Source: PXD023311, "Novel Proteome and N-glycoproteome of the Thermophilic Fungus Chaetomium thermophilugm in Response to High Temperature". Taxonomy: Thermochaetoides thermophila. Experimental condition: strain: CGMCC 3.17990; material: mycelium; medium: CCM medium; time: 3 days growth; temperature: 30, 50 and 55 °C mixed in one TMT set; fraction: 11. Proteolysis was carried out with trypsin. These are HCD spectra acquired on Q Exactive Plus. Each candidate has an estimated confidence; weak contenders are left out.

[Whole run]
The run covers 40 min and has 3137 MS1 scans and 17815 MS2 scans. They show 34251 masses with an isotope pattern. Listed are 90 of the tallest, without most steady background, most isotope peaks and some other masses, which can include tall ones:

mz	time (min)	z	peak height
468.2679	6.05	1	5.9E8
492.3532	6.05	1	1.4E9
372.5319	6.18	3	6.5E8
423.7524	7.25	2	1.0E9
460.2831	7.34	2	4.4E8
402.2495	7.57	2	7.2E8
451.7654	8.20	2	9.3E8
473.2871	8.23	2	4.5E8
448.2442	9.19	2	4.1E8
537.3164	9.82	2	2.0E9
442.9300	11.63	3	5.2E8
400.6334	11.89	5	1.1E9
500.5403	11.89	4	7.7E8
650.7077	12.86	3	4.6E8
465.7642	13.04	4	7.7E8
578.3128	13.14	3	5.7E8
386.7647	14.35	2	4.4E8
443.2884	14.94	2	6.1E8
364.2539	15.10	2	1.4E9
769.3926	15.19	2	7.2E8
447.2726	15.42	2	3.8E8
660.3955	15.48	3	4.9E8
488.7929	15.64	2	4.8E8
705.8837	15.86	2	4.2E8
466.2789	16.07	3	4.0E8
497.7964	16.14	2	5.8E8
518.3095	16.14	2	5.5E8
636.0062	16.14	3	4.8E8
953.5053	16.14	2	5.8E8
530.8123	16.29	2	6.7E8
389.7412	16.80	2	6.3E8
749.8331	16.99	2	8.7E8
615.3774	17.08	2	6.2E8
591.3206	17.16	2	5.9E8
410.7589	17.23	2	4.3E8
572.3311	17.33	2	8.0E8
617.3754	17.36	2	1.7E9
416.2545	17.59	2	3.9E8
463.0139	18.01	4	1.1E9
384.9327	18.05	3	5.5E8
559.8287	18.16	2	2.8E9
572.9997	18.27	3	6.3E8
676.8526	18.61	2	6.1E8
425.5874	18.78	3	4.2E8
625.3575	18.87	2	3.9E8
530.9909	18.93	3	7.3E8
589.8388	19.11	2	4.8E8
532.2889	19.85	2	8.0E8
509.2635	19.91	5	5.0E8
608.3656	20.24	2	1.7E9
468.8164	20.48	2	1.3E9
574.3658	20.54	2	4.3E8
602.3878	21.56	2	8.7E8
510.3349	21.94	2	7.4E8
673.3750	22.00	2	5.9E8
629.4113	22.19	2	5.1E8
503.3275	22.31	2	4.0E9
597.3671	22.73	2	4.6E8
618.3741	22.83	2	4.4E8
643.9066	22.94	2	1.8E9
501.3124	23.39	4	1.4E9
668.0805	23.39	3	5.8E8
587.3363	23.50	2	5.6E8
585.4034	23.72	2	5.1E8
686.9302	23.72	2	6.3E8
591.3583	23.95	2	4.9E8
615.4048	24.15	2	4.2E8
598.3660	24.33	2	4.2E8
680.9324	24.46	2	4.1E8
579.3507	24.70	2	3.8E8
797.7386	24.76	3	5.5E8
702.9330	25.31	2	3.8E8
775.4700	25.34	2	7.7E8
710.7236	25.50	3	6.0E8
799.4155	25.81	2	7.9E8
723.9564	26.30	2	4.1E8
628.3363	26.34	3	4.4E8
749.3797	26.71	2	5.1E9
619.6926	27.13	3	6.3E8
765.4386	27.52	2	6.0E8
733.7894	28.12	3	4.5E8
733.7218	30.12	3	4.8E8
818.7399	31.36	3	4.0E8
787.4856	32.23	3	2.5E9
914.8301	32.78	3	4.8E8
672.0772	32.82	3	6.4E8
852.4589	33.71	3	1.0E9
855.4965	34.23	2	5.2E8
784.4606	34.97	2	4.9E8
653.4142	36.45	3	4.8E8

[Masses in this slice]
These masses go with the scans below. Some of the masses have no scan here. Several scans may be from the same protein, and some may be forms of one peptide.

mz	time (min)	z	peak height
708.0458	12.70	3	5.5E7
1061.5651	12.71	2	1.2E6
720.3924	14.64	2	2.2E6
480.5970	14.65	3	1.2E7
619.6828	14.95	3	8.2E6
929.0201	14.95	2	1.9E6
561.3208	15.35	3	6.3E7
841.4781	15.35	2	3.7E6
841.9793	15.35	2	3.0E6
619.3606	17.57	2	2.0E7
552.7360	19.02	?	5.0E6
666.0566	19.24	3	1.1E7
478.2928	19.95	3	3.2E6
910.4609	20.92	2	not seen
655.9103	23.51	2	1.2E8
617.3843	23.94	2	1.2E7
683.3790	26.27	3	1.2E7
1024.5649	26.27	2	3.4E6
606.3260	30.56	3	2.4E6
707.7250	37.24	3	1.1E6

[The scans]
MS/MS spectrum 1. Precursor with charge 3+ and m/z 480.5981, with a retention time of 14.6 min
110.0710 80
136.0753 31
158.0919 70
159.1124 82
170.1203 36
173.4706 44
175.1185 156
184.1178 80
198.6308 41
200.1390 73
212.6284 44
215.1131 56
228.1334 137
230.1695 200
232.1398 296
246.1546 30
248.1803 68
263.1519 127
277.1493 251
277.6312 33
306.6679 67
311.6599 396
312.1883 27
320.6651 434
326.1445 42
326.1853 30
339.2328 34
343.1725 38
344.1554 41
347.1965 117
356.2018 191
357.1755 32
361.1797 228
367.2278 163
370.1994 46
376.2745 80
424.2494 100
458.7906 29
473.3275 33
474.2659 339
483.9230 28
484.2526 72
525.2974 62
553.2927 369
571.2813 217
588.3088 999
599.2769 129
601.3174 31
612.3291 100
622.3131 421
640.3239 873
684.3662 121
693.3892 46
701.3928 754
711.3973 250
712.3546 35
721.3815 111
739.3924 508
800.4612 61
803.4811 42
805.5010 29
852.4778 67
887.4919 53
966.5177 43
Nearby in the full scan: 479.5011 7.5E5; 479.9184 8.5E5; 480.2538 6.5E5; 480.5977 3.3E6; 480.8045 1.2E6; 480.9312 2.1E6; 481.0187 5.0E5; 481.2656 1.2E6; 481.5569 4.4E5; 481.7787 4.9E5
Peptide call: (+229.16)-HGESVLNLEGR
ID confidence: secure, 99%
Not ruled out: none found
Annotation: 588.31 y5; 640.32 b4; 701.39 y6; 739.39 b5; 320.67 b4++; 622.31 b4-H2O; 311.66 b4-H2O++; 553.29 b3; 474.27 y4; 232.14 y2; 277.15 b3++; 711.40 a5; 361.18 y3; 571.28 y5-NH3; 230.17 tag ion; 367.23 b1; 175.12 y1; 228.13 internal LN; 684.37 y6-NH3; 721.38 b5-H2O; 424.25 b2; 612.33 a4; 110.07 imm. H; 184.12 b1++; 200.14 internal LN-CO; 158.09 y1-NH3; 852.48 b6; 525.30 a3; 800.46 y7; 215.11 y2-NH3; 887.49 y8; 370.20 b5++; 212.63 b2++; 966.52 b7; 344.16 y3-NH3; 343.17 y3-H2O; 339.23 a1; 357.18 internal NLE

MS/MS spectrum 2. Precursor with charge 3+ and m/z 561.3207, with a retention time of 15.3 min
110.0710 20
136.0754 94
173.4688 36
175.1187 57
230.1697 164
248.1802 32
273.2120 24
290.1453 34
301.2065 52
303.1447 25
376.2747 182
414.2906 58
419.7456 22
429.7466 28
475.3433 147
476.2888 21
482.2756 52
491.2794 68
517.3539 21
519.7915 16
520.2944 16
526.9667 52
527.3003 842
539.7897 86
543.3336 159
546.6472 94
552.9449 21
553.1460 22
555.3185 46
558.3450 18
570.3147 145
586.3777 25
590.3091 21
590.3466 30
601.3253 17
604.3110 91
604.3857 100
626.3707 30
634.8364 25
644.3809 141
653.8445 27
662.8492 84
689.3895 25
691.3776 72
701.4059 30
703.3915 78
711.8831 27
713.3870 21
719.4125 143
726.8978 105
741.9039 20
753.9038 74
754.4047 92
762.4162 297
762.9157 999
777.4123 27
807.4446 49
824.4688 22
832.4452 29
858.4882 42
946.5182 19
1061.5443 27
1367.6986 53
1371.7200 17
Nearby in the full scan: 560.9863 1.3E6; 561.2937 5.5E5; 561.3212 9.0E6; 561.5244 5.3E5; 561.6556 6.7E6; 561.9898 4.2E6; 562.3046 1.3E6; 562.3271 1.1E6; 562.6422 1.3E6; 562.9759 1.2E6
Peptide call: (+229.16)-AIETYRDEVK(+229.16)
ID confidence: secure, 99%
Not ruled out: none found
Annotation: 376.27 y1; 230.17 tag ion; 543.33 b3; 475.34 y2; 570.31 y7++; 719.41 y4; 644.38 b4; 604.39 y3; 136.08 imm. Y; 604.31 b8++; 539.79 b7++; 691.38 y9++; 414.29 b2; 482.28 b6++; 301.21 b1; 807.44 b5; 555.32 p-H2O+++; 858.49 y5-NH3; 701.41 y4-H2O; 626.37 b4-H2O; 429.75 y5-NH3++; 1061.54 b7-NH3; 653.84 b9++; 586.38 y3-H2O; 634.84 y8++; 273.21 a1; 946.52 b6-NH3; 520.29 y6++ isotope; 519.79 y6++

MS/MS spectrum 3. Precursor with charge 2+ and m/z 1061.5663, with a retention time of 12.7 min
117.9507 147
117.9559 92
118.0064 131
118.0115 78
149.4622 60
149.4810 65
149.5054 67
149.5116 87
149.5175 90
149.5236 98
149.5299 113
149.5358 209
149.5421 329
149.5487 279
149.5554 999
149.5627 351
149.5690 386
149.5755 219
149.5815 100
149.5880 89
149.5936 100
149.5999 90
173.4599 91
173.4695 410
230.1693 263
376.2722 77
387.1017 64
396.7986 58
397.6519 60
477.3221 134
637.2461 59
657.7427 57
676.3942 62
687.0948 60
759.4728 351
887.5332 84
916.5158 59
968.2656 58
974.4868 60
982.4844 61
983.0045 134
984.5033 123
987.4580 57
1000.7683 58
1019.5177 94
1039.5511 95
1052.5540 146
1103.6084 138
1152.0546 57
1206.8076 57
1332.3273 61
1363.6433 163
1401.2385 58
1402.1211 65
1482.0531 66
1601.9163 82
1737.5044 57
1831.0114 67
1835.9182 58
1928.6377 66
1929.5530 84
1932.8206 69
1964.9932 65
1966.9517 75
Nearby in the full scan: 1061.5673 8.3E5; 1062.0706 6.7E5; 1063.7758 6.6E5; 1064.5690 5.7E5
Peptide call: (+229.16)-GK(+229.16)DQSEYYSETK(+229.16)
ID confidence: secure, 99%
Not ruled out: none found
Annotation: 759.47 b3; 230.17 tag ion; 1363.64 y9; 1052.55 p-H2O++; 1103.61 b6; 477.32 y2; 1019.52 y6; 887.53 b4; 376.27 y1; 1835.92 y11

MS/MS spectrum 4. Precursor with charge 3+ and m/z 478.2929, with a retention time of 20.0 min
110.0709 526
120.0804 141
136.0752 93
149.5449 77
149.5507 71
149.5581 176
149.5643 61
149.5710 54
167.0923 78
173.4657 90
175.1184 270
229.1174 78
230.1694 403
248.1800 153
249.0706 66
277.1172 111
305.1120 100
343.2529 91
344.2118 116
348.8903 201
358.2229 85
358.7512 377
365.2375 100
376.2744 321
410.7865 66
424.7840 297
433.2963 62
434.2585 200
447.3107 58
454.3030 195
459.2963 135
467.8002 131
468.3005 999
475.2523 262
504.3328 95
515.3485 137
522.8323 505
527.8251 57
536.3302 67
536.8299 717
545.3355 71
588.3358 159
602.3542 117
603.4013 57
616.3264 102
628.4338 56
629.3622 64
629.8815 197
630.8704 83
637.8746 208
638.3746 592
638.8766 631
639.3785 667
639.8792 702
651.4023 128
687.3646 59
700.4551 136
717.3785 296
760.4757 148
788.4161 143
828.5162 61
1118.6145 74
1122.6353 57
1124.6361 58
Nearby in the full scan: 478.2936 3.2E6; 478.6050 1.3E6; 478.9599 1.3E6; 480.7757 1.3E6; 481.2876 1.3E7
Peptide call: (+229.16)-NMIEALK(+229.16)R
ID confidence: favoured, 75%
Not ruled out: none found
Annotation: 230.17 tag ion; 358.75 y4++; 717.38 b4; 175.12 y1; 475.25 b2; 629.88 b7++; 588.34 b3; 788.42 b5; 515.35 y2-NH3; 344.21 b1; 545.34 y7++; 536.33 y7-H2O++; 828.52 y5-NH3; 628.43 y3-NH3

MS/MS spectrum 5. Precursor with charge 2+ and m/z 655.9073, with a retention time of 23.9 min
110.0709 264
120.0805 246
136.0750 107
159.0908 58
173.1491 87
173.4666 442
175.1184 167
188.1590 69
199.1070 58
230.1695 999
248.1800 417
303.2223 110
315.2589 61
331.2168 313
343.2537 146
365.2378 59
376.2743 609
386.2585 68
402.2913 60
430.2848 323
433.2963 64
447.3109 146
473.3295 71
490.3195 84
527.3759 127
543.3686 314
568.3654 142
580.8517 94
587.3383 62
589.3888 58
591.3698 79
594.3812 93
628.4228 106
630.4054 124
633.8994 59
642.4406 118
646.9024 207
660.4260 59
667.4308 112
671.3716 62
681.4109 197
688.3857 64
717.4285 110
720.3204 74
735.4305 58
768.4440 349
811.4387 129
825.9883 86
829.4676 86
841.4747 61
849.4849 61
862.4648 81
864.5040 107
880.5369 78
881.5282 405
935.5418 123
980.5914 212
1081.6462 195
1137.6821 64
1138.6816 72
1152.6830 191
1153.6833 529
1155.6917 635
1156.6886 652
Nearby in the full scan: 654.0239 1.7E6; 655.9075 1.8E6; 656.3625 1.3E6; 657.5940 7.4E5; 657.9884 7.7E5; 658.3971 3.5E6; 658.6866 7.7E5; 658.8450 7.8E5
Peptide call: (+229.16)-TVLSSFAK(+229.16)
ID confidence: secure, 99%
Not ruled out: none found
Annotation: 230.17 tag ion; 376.27 y1; 881.53 y6; 768.44 y5; 430.28 b2; 543.37 b3; 331.22 b1; 120.08 imm. F; 980.59 y7; 646.90 p-H2O++; 681.41 y4; 447.31 y2; 630.41 b4; 935.54 b7; 303.22 a1; 717.43 b5; 864.50 b6; 594.38 y3; 402.29 a2

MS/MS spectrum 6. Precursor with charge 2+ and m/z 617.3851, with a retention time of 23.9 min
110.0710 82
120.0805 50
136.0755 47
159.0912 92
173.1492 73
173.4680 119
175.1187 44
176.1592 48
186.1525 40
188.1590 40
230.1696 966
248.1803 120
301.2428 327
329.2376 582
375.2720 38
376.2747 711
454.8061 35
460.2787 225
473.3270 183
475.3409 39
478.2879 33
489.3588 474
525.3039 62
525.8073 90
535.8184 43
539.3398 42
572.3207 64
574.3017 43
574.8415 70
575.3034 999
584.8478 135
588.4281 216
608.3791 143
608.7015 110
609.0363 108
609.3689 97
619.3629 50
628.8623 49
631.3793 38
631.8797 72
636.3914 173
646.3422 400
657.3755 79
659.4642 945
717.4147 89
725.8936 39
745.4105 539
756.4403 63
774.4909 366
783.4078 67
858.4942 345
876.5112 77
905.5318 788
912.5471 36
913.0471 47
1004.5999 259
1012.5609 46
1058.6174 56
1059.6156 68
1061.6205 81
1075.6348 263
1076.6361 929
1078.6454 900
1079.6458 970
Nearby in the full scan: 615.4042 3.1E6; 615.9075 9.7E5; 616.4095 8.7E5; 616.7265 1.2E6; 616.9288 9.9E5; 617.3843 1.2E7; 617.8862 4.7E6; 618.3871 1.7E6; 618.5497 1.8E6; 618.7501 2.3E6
Peptide call: (+229.16)-VMDAVLK(+229.16)
ID confidence: secure, 99%
Not ruled out: none found
Annotation: 575.30 b3; 230.17 tag ion; 659.46 y4; 905.53 y6; 376.27 y1; 329.24 b1; 745.41 b5; 489.36 y2; 646.34 b4; 774.49 y5; 858.49 b6; 301.24 a1; 460.28 b2; 588.43 y3; 608.38 p-H2O++; 717.41 a5

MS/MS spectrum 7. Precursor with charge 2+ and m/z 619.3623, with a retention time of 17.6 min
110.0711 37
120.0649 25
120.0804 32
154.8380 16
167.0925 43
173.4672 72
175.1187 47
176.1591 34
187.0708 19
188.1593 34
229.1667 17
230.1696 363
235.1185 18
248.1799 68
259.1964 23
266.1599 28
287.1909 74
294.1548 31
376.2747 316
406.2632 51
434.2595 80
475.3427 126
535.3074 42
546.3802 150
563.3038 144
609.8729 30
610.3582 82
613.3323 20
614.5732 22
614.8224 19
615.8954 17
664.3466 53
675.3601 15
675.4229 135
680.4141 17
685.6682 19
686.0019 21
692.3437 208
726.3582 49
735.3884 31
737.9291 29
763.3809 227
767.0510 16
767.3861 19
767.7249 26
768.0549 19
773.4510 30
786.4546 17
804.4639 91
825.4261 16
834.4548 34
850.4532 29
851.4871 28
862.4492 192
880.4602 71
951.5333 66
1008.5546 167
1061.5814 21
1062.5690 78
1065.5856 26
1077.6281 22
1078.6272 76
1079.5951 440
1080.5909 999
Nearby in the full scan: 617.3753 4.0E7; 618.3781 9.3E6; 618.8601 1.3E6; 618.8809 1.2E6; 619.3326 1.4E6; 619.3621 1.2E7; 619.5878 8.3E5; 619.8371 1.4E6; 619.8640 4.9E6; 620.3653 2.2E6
Peptide call: (+229.16)-GFEEAVK(+229.16)
ID confidence: secure, 99%
Not ruled out: none found
Annotation: 230.17 tag ion; 376.27 y1; 763.38 b5; 692.34 b4; 862.45 b6; 546.38 y3; 563.30 b3; 675.42 y4; 475.34 y2; 804.46 y5; 610.36 p-H2O++; 434.26 b2; 287.19 b1; 951.53 y6; 664.35 a4; 406.26 a2; 535.31 a3; 834.45 a6; 120.08 imm. F; 735.39 a5; 259.20 a1; 786.45 y5-H2O

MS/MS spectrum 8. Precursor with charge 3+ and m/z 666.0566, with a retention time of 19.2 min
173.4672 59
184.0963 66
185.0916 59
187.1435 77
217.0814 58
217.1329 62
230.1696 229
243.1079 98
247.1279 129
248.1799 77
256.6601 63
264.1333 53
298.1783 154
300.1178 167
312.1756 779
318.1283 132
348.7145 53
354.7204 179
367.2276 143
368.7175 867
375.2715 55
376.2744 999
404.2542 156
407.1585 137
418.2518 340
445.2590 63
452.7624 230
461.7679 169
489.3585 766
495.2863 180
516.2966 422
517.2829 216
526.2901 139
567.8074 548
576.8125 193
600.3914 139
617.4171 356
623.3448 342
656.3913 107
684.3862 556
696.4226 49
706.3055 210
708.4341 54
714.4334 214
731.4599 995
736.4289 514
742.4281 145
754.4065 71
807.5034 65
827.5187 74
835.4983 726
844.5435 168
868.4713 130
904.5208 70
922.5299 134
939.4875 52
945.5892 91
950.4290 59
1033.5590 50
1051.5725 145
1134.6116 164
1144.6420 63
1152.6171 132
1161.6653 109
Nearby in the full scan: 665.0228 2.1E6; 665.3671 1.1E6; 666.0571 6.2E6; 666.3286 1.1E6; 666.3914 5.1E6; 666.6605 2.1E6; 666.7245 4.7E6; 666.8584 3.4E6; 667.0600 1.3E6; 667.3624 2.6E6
Peptide call: (+229.16)-HQQLVSETINQIK(+229.16)
ID confidence: secure, 99%
Not ruled out: none found
Annotation: 376.27 y1; 731.46 y4; 368.72 b4++; 312.18 b3++; 489.36 y2; 835.50 b5; 567.81 b8-H2O++; 736.43 b4; 617.42 y3; 623.34 b3; 418.25 b5++; 452.76 b6-H2O++; 230.17 tag ion; 517.28 b7-H2O++; 714.43 y4-NH3; 576.81 b8++; 495.29 b2; 461.77 b6++; 844.54 y5; 300.12 internal SET-H2O; 1134.61 b8-H2O; 1051.57 b7; 367.23 b1; 600.39 y3-NH3; 526.29 b7++; 922.53 b6; 1152.62 b8; 318.13 internal SET; 1161.67 y8; 243.11 internal NQ; 945.59 y6; 827.52 y5-NH3; 754.41 b11++; 904.52 b6-H2O; 807.50 a5; 1144.64 y8-NH3; 217.08 internal SE; 708.43 a4; 1033.56 b7-H2O

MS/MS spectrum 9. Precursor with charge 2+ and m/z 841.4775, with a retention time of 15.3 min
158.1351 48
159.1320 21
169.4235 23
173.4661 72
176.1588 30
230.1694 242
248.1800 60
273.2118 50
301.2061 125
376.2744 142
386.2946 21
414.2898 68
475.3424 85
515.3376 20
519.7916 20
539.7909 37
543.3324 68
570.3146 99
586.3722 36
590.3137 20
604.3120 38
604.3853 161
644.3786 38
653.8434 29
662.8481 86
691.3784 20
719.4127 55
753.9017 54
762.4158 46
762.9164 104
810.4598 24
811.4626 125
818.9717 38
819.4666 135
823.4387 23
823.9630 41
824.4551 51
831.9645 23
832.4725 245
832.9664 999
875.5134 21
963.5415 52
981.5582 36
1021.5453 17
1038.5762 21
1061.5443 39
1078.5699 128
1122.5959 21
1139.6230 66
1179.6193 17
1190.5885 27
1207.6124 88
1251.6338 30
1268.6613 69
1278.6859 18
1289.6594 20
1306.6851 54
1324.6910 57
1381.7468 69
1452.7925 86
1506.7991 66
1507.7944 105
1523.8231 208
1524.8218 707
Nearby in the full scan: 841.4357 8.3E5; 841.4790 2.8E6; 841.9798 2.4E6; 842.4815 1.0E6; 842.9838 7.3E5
The same neutral mass as scan 2, at another charge and at about the same time. Recurring here: scan 2's b9++, y1, y2, y3, y4, y6++, y7++ and y9++.
Peptide call: (+229.16)-AIETYRDEVK(+229.16)
ID confidence: secure, 99%
Not ruled out: none found
Annotation: 832.97 p-NH3++; 832.47 p-H2O++; 230.17 tag ion; 604.39 y3; 376.27 y1; 1078.57 b7; 301.21 b1; 570.31 y7++; 1207.61 b8; 475.34 y2; 1381.75 y9; 1268.66 y8; 414.29 b2; 543.33 b3; 1139.62 y7; 719.41 y4; 1306.69 b9; 963.54 b6; 273.21 a1; 1061.54 b7-NH3; 604.31 b8++; 644.38 b4; 539.79 b7++; 586.37 y3-H2O; 1251.63 y8-NH3; 653.84 b9++; 1190.59 b8-NH3; 1038.58 y6; 1122.60 y7-NH3; 875.51 y5; 386.29 a2; 1289.66 b9-NH3; 515.34 a3; 519.79 y6++; 691.38 y9++; 1278.69 a9; 1179.62 a8; 1021.55 y6-NH3

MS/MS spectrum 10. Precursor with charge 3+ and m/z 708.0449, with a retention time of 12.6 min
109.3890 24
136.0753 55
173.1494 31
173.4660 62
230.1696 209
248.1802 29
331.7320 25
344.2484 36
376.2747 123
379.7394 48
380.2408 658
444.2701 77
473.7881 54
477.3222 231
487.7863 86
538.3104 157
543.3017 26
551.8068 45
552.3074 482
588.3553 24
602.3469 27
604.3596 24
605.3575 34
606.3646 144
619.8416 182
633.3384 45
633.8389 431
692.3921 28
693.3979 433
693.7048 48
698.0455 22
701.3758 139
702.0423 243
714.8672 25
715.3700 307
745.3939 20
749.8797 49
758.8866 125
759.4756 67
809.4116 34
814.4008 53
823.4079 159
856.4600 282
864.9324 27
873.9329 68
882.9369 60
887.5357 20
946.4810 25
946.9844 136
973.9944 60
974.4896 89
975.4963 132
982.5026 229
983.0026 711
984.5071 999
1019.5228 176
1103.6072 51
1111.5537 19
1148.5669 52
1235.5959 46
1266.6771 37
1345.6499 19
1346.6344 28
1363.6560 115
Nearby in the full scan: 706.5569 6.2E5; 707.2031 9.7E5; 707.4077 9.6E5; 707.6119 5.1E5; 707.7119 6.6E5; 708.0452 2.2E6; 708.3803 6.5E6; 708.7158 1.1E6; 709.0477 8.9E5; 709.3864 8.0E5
Same neutral mass as scan 3, in a different charge state and at about the same time. Recurring here: that scan's b3, b4, b6, y1, y2, y6 and y9.
Peptide call: (+229.16)-GK(+229.16)DQSEYYSETK(+229.16)
ID confidence: secure, 99%
Not ruled out: none found
Annotation: 380.24 b3++; 552.31 b6++; 693.40 y4; 633.84 b7++; 715.37 b8++; 856.46 y5; 702.04 p-H2O+++; 477.32 y2; 230.17 tag ion; 1019.52 y6; 823.41 b10++; 606.36 y3; 758.89 b9++; 376.27 y1; 1363.66 y9; 487.79 b5++; 444.27 b4++; 873.93 b11++; 759.48 b3; 136.08 imm. Y; 814.40 b10-H2O++; 1148.57 y7; 1103.61 b6; 749.88 b9-H2O++; 1235.60 y8; 1266.68 b7; 1346.63 y9-NH3; 864.93 b11-H2O++; 543.30 b6-H2O++; 588.36 y3-H2O; 887.54 b4; 1345.65 y9-H2O

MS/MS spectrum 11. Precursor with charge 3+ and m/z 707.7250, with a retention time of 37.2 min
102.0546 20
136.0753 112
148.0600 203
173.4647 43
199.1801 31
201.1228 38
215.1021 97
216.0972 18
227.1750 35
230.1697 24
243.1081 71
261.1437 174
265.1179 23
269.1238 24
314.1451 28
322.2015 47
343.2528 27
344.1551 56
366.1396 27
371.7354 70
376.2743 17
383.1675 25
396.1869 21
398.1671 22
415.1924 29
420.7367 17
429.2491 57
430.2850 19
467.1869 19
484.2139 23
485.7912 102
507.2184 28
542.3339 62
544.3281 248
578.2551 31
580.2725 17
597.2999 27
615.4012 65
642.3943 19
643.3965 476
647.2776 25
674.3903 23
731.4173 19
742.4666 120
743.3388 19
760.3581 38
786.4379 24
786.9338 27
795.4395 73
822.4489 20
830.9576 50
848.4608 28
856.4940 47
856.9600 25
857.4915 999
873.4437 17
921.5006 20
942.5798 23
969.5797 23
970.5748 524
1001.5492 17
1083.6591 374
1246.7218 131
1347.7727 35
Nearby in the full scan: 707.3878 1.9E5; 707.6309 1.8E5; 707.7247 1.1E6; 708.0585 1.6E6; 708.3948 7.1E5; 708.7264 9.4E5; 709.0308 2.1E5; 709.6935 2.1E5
Peptide call: (+229.16)-LSNVVDLLYTNQASLLE
ID confidence: secure, 99%
Not ruled out: none found
Annotation: 857.49 b6; 970.57 b7; 643.40 b4; 1083.66 b8; 544.33 b3; 148.06 y1; 261.14 y2; 1246.72 b9; 742.47 b5; 136.08 imm. Y; 215.10 internal VD; 243.11 internal NQ; 615.40 a4; 344.16 internal TNQ; 201.12 internal SL; 227.18 internal LL; 1347.77 b10; 199.18 internal LL-CO; 415.19 internal TNQA; 507.22 internal YTNQ; 314.15 internal NQA; 343.25 b1; 230.17 tag ion; 265.12 internal YT; 942.58 a7; 102.05 imm. E; 430.29 b2; 216.10 internal TN

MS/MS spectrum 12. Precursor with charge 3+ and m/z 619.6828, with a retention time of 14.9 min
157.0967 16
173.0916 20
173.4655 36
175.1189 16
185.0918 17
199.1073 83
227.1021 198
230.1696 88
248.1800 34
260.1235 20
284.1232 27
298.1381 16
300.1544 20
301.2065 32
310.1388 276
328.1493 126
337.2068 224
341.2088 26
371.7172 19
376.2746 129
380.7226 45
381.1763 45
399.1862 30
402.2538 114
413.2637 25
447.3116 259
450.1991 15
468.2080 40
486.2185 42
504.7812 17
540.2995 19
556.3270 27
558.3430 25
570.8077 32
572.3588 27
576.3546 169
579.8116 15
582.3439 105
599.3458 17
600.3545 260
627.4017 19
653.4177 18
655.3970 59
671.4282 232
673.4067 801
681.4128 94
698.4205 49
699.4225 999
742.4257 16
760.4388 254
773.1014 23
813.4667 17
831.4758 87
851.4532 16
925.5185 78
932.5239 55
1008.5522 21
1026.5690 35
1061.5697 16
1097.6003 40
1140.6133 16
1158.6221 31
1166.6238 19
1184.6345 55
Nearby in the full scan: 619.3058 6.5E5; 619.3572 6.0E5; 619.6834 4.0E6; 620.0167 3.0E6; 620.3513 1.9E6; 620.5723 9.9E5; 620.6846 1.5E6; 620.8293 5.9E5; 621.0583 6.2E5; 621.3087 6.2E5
Peptide call: (+229.16)-ATPTVPETASPEAK(+229.16)
ID confidence: secure, 99%
Not ruled out: none found
Annotation: 699.42 b5; 673.41 y4; 310.14 internal PET-H2O; 600.35 b4; 447.31 y2; 760.44 y5; 671.43 a5; 337.21 y4++; 227.10 internal PE; 576.35 y3; 376.27 y1; 328.15 internal PET; 402.25 b2; 582.34 b4-H2O; 681.41 b5-H2O; 230.17 tag ion; 831.48 y6; 199.11 internal TP; 925.52 b7; 655.40 y4-H2O; 1184.63 b10; 932.52 y7; 380.72 y5++; 486.22 internal PETAS; 1097.60 b9; 1026.57 b8; 570.81 y9-H2O++; 301.21 b1; 1158.62 y9; 399.19 internal PETA; 572.36 a4; 558.34 y3-H2O; 1008.55 b8-H2O; 173.09 internal TA; 260.12 internal TAS; 300.15 internal TPT; 1166.62 b10-H2O; 371.72 y5-H2O++; 813.47 y6-H2O; 185.09 internal SP; 1140.61 y9-H2O; 742.43 y5-H2O; 157.10 internal SP-CO; 298.14 internal PEA; 1061.57 y8; 579.81 y9++

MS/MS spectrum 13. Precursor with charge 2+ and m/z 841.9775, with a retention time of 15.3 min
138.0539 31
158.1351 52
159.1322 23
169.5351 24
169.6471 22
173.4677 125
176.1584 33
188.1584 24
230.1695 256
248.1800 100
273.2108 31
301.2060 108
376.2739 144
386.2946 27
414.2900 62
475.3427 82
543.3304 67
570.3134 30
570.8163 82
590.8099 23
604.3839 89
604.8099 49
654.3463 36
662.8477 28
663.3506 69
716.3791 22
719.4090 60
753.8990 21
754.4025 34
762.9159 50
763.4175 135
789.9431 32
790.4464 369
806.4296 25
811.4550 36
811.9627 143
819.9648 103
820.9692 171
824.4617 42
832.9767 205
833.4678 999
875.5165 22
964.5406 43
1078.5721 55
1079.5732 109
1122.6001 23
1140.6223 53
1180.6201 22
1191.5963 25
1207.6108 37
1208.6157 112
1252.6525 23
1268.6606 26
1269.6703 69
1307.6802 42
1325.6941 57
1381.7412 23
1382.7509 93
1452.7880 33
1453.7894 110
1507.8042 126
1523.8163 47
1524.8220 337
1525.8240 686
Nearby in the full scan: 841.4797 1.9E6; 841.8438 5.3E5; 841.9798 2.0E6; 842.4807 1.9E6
Peptide call: (+229.16)-AIETYRDEVK(+229.16) isolated at M+1
ID confidence: secure, 99%
Not ruled out: none found
Annotation: 230.17 tag ion; 376.27 y1; 1208.62 b8 isotope; 1079.57 b7 isotope; 301.21 b1; 1382.75 y9 isotope; 604.38 y3; 475.34 y2; 570.82 y7++ isotope; 1269.67 y8 isotope; 543.33 b3; 414.29 b2; 719.41 y4; 1078.57 b7; 1207.61 b8; 273.21 a1; 570.31 y7++; 386.29 a2; 1268.66 y8; 1122.60 y7-NH3; 1381.74 y9; 875.52 y5

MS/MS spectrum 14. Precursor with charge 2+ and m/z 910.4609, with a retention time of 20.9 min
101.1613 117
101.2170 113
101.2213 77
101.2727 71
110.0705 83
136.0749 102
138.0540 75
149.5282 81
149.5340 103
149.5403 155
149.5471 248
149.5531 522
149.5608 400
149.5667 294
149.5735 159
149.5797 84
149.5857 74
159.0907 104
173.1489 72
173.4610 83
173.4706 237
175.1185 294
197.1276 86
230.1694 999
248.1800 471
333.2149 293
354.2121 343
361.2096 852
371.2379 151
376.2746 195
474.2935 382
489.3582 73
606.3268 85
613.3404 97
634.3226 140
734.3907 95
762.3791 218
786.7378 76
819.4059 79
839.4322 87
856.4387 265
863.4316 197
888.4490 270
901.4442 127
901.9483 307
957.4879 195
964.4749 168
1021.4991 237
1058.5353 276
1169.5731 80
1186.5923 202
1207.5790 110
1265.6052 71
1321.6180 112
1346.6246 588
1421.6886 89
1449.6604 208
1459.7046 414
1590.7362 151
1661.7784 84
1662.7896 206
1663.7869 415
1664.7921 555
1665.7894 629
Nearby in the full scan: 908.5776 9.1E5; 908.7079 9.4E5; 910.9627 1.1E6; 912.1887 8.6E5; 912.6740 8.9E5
Peptide call: (+229.16)-MIC(+57.02)QTTGWGGQPVR
ID confidence: secure, 99%
Not ruled out: none found
Annotation: 230.17 tag ion; 361.21 b1; 1346.62 y12; 1459.70 y13; 474.29 b2; 354.21 y3-NH3; 901.95 p-NH3++; 175.12 y1; 333.21 a1; 1058.54 y10; 856.44 y8; 1021.50 b7; 762.38 b4; 1186.59 y11; 863.43 b5; 957.49 y9; 964.47 b6; 371.24 y3; 634.32 b3; 1321.62 b10; 1207.58 b8; 159.09 imm. W; 613.34 y6; 734.39 a4; 197.13 internal PV; 606.33 a3; 1169.57 y11-NH3

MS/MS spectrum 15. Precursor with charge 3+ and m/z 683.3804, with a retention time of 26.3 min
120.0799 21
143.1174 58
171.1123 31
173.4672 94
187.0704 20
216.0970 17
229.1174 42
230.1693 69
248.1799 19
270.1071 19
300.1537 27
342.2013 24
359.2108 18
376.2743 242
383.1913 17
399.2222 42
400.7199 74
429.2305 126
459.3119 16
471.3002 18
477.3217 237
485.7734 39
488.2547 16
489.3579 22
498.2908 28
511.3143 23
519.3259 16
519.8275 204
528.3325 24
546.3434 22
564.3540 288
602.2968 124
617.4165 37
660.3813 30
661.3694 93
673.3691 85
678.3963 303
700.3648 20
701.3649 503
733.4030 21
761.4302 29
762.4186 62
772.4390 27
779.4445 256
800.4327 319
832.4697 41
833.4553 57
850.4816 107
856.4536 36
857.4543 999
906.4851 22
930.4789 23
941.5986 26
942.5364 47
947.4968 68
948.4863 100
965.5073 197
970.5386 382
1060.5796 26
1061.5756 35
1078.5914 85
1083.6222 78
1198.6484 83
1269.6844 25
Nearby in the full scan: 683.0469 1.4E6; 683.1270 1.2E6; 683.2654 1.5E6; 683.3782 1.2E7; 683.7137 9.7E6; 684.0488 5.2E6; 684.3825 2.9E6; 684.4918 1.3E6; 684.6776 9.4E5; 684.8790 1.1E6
Peptide call: (+229.16)-EEGGVVGILDATNSTK(+229.16)
ID confidence: secure, 99%
Not ruled out: none found
Annotation: 857.45 b7; 701.36 b5; 970.54 b8; 800.43 b6; 678.40 y4; 564.35 y3; 779.44 y5; 376.27 y1; 477.32 y2; 965.51 y7; 602.30 b4; 850.48 y6; 948.49 y7-NH3; 661.37 y4-NH3; 1078.59 y8; 673.37 a5; 1198.65 b10; 1083.62 b9; 230.17 tag ion; 947.50 y7-H2O; 762.42 y5-NH3; 143.12 internal GI-CO; 833.46 y6-NH3; 229.12 internal LD; 399.22 internal GILD; 832.47 y6-H2O; 171.11 internal GI; 660.38 y4-H2O; 761.43 y5-H2O; 300.15 internal LDA; 772.44 a6; 1060.58 y8-H2O; 1269.68 b11; 342.20 internal ILD; 546.34 y3-H2O; 187.07 internal EG; 359.21 b1; 216.10 internal TN; 459.31 y2-H2O; 488.25 b2

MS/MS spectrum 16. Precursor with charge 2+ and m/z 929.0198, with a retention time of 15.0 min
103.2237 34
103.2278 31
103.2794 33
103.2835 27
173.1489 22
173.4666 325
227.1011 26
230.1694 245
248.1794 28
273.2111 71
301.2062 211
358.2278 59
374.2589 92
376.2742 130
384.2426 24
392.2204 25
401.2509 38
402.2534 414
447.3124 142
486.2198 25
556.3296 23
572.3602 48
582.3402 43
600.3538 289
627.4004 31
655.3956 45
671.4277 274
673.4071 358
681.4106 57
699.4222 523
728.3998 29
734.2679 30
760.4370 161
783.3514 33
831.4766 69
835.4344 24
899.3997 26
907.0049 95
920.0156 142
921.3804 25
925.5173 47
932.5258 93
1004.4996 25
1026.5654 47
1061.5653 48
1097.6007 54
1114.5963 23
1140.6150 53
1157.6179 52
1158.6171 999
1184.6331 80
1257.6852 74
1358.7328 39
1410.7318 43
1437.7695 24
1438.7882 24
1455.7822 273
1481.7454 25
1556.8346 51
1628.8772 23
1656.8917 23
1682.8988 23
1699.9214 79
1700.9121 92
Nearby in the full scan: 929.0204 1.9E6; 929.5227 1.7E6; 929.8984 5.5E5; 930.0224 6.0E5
The same neutral mass as scan 12, at another charge and at about the same time. Recurring here: scan 12's y1, y2, y4, y5, y6, y7, y8 and y9.
Peptide call: (+229.16)-ATPTVPETASPEAK(+229.16)
ID confidence: secure, 99%
Not ruled out: none found
Annotation: 1158.62 y9; 699.42 b5; 402.25 b2; 673.41 y4; 600.35 b4; 671.43 a5; 1455.78 y12; 230.17 tag ion; 301.21 b1; 760.44 y5; 447.31 y2; 920.02 p-H2O++; 376.27 y1; 932.53 y7; 374.26 a2; 1184.63 b10; 1257.69 y10; 273.21 a1; 831.48 y6; 681.41 b5-H2O; 1097.60 b9; 1140.62 y9-H2O; 1556.83 y13; 1061.57 y8; 572.36 a4; 925.52 b7; 1026.57 b8; 655.40 y4-H2O; 1410.73 b12; 582.34 b4-H2O; 1358.73 y11; 728.40 y12++; 227.10 internal PE; 486.22 internal PETAS; 384.24 b2-H2O; 1437.77 y12-H2O

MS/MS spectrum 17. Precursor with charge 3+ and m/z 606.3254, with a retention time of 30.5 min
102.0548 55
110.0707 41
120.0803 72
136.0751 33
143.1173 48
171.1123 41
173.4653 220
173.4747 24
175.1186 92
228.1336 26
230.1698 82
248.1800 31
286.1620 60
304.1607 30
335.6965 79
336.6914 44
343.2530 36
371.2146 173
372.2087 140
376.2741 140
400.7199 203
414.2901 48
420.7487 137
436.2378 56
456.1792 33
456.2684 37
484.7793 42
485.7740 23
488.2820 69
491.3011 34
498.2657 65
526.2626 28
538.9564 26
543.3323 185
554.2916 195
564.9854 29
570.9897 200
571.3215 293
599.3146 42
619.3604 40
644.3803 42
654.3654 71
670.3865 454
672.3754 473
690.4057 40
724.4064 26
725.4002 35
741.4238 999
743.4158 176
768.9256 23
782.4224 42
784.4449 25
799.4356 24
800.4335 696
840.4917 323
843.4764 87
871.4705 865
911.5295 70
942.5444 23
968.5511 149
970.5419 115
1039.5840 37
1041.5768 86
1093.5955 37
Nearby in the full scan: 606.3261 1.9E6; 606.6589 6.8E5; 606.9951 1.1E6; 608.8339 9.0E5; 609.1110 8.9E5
Peptide call: (+229.16)-LAEEAQRRAEEQR isolated at M+2
ID confidence: favoured, 70%
Not ruled out: (+229.16)-LAEEAQRRAEEQ(+0.98)R isolated at M+1 (outside chance, 30%)
The 1 Da shift has two readings: isotope or deamidation.
Annotation for the first candidate: 871.47 b6; 672.38 b4; 543.33 b3; 743.42 b5; 175.12 y1; 843.48 a6; 230.17 tag ion; 654.37 b4-H2O; 102.05 imm. E; 414.29 b2; 644.38 a4; 343.25 b1; 725.40 b5-H2O

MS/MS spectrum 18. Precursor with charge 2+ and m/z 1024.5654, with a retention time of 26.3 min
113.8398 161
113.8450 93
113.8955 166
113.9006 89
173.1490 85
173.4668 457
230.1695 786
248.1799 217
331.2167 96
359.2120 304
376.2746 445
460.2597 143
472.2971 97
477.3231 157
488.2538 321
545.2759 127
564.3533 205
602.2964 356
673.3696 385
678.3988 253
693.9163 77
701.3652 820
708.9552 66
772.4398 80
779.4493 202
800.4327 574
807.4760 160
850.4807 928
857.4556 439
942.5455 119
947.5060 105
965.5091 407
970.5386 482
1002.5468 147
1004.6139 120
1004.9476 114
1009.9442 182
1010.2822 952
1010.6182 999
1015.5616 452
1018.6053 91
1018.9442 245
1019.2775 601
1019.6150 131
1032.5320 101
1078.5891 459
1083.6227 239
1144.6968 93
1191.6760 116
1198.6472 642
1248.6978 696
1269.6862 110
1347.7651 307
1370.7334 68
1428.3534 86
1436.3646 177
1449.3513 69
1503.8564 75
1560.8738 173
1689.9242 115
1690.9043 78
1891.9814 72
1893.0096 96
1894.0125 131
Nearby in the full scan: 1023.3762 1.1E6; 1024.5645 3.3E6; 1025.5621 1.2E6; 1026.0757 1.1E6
The same neutral mass as scan 15, in a different charge state and at about the same time. Shared peaks include scan 15's y1, y2, y3, y4, y5, y6, y7 and y8.
Peptide call: (+229.16)-EEGGVVGILDATNSTK(+229.16)
ID confidence: secure, 99%
Not ruled out: none found
Annotation: 850.48 y6; 701.37 b5; 230.17 tag ion; 1248.70 y10; 1198.65 b10; 800.43 b6; 970.54 b8; 1078.59 y8; 1015.56 p-H2O++; 376.27 y1; 857.46 b7; 965.51 y7; 673.37 a5; 602.30 b4; 488.25 b2; 1347.77 y11; 359.21 b1; 678.40 y4; 1083.62 b9; 564.35 y3; 779.45 y5; 1560.87 y14; 477.32 y2; 460.26 a2; 545.28 b3; 942.55 a8; 1191.68 y9; 1689.92 y15; 1269.69 b11; 947.51 y7-H2O; 331.22 a1; 772.44 a6; 1503.86 y13; 1370.73 b12

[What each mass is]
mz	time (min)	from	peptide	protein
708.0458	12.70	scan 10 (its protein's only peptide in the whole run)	(+229.16)-GK(+229.16)DQSEYYSETK(+229.16)	Sterol-4-alpha-carboxylate 3-dehydrogenase ERG26, decarboxylating (G0S0C5) (rests on one peptide)
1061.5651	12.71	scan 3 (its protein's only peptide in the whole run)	(+229.16)-GK(+229.16)DQSEYYSETK(+229.16)	Sterol-4-alpha-carboxylate 3-dehydrogenase ERG26, decarboxylating (G0S0C5) (rests on one peptide)
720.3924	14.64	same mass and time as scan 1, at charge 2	(+229.16)-HGESVLNLEGR	fructose-2,6-bisphosphate 2-phosphatase (G0RYV0)
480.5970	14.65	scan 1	(+229.16)-HGESVLNLEGR	fructose-2,6-bisphosphate 2-phosphatase (G0RYV0)
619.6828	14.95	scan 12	(+229.16)-ATPTVPETASPEAK(+229.16)	mitogen-activated protein kinase (G0S4H6)
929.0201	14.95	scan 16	(+229.16)-ATPTVPETASPEAK(+229.16)	mitogen-activated protein kinase (G0S4H6)
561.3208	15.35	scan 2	(+229.16)-AIETYRDEVK(+229.16)	3-methyl-2-oxobutanoate hydroxymethyltransferase (G0SA12)
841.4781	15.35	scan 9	(+229.16)-AIETYRDEVK(+229.16)	3-methyl-2-oxobutanoate hydroxymethyltransferase (G0SA12)
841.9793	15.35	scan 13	(+229.16)-AIETYRDEVK(+229.16) isolated at M+1	3-methyl-2-oxobutanoate hydroxymethyltransferase (G0SA12)
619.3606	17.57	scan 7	(+229.16)-GFEEAVK(+229.16)	3-methyl-2-oxobutanoate hydroxymethyltransferase (G0SA12)
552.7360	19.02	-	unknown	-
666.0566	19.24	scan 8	(+229.16)-HQQLVSETINQIK(+229.16)	Cullin-1 (G0S3W8)
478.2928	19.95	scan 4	(+229.16)-NMIEALK(+229.16)R (uncertain)	mitogen-activated protein kinase (G0S4H6), if the peptide is right
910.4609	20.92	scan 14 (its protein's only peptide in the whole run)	(+229.16)-MIC(+57.02)QTTGWGGQPVR	Cytochrome c oxidase-like protein (G0S042) (rests on one peptide)
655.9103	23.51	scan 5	(+229.16)-TVLSSFAK(+229.16)	PCI domain-containing protein (G0RY95)
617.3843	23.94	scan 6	(+229.16)-VMDAVLK(+229.16)	Cullin-1 (G0S3W8)
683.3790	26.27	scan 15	(+229.16)-EEGGVVGILDATNSTK(+229.16)	fructose-2,6-bisphosphate 2-phosphatase (G0RYV0)
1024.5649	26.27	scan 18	(+229.16)-EEGGVVGILDATNSTK(+229.16)	fructose-2,6-bisphosphate 2-phosphatase (G0RYV0)
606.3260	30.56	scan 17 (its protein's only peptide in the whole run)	(+229.16)-LAEEAQRRAEEQR isolated at M+2 (uncertain)	Uncharacterized protein (G0SEC6) (rests on one peptide)
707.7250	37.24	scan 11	(+229.16)-LSNVVDLLYTNQASLLE	PCI domain-containing protein (G0RY95)

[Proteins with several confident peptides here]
- Scans 1, 15 and 18: 2 peptides of fructose-2,6-bisphosphate 2-phosphatase (CTHT_0000660, G0RYV0, Chaetomium thermophilum). These scans cover residues 96-111 and 234-244 of its 444 residues.
- Scans 2, 7, 9 and 13: 2 peptides of 3-methyl-2-oxobutanoate hydroxymethyltransferase (CTHT_0040620, G0SA12, Chaetomium thermophilum). These scans cover residues 227-236 and 256-262 of its 264 residues.
- Scans 5 and 11: 2 peptides of PCI domain-containing protein (CTHT_0005900, G0RY95, Chaetomium thermophilum). These scans cover residues 75-82 and 407-423 of its 423 residues.
- Scans 6 and 8: 2 peptides of Cullin-1 (CTHT_0039150, G0S3W8, Chaetomium thermophilum). These scans cover residues 174-180 and 718-730 of its 765 residues.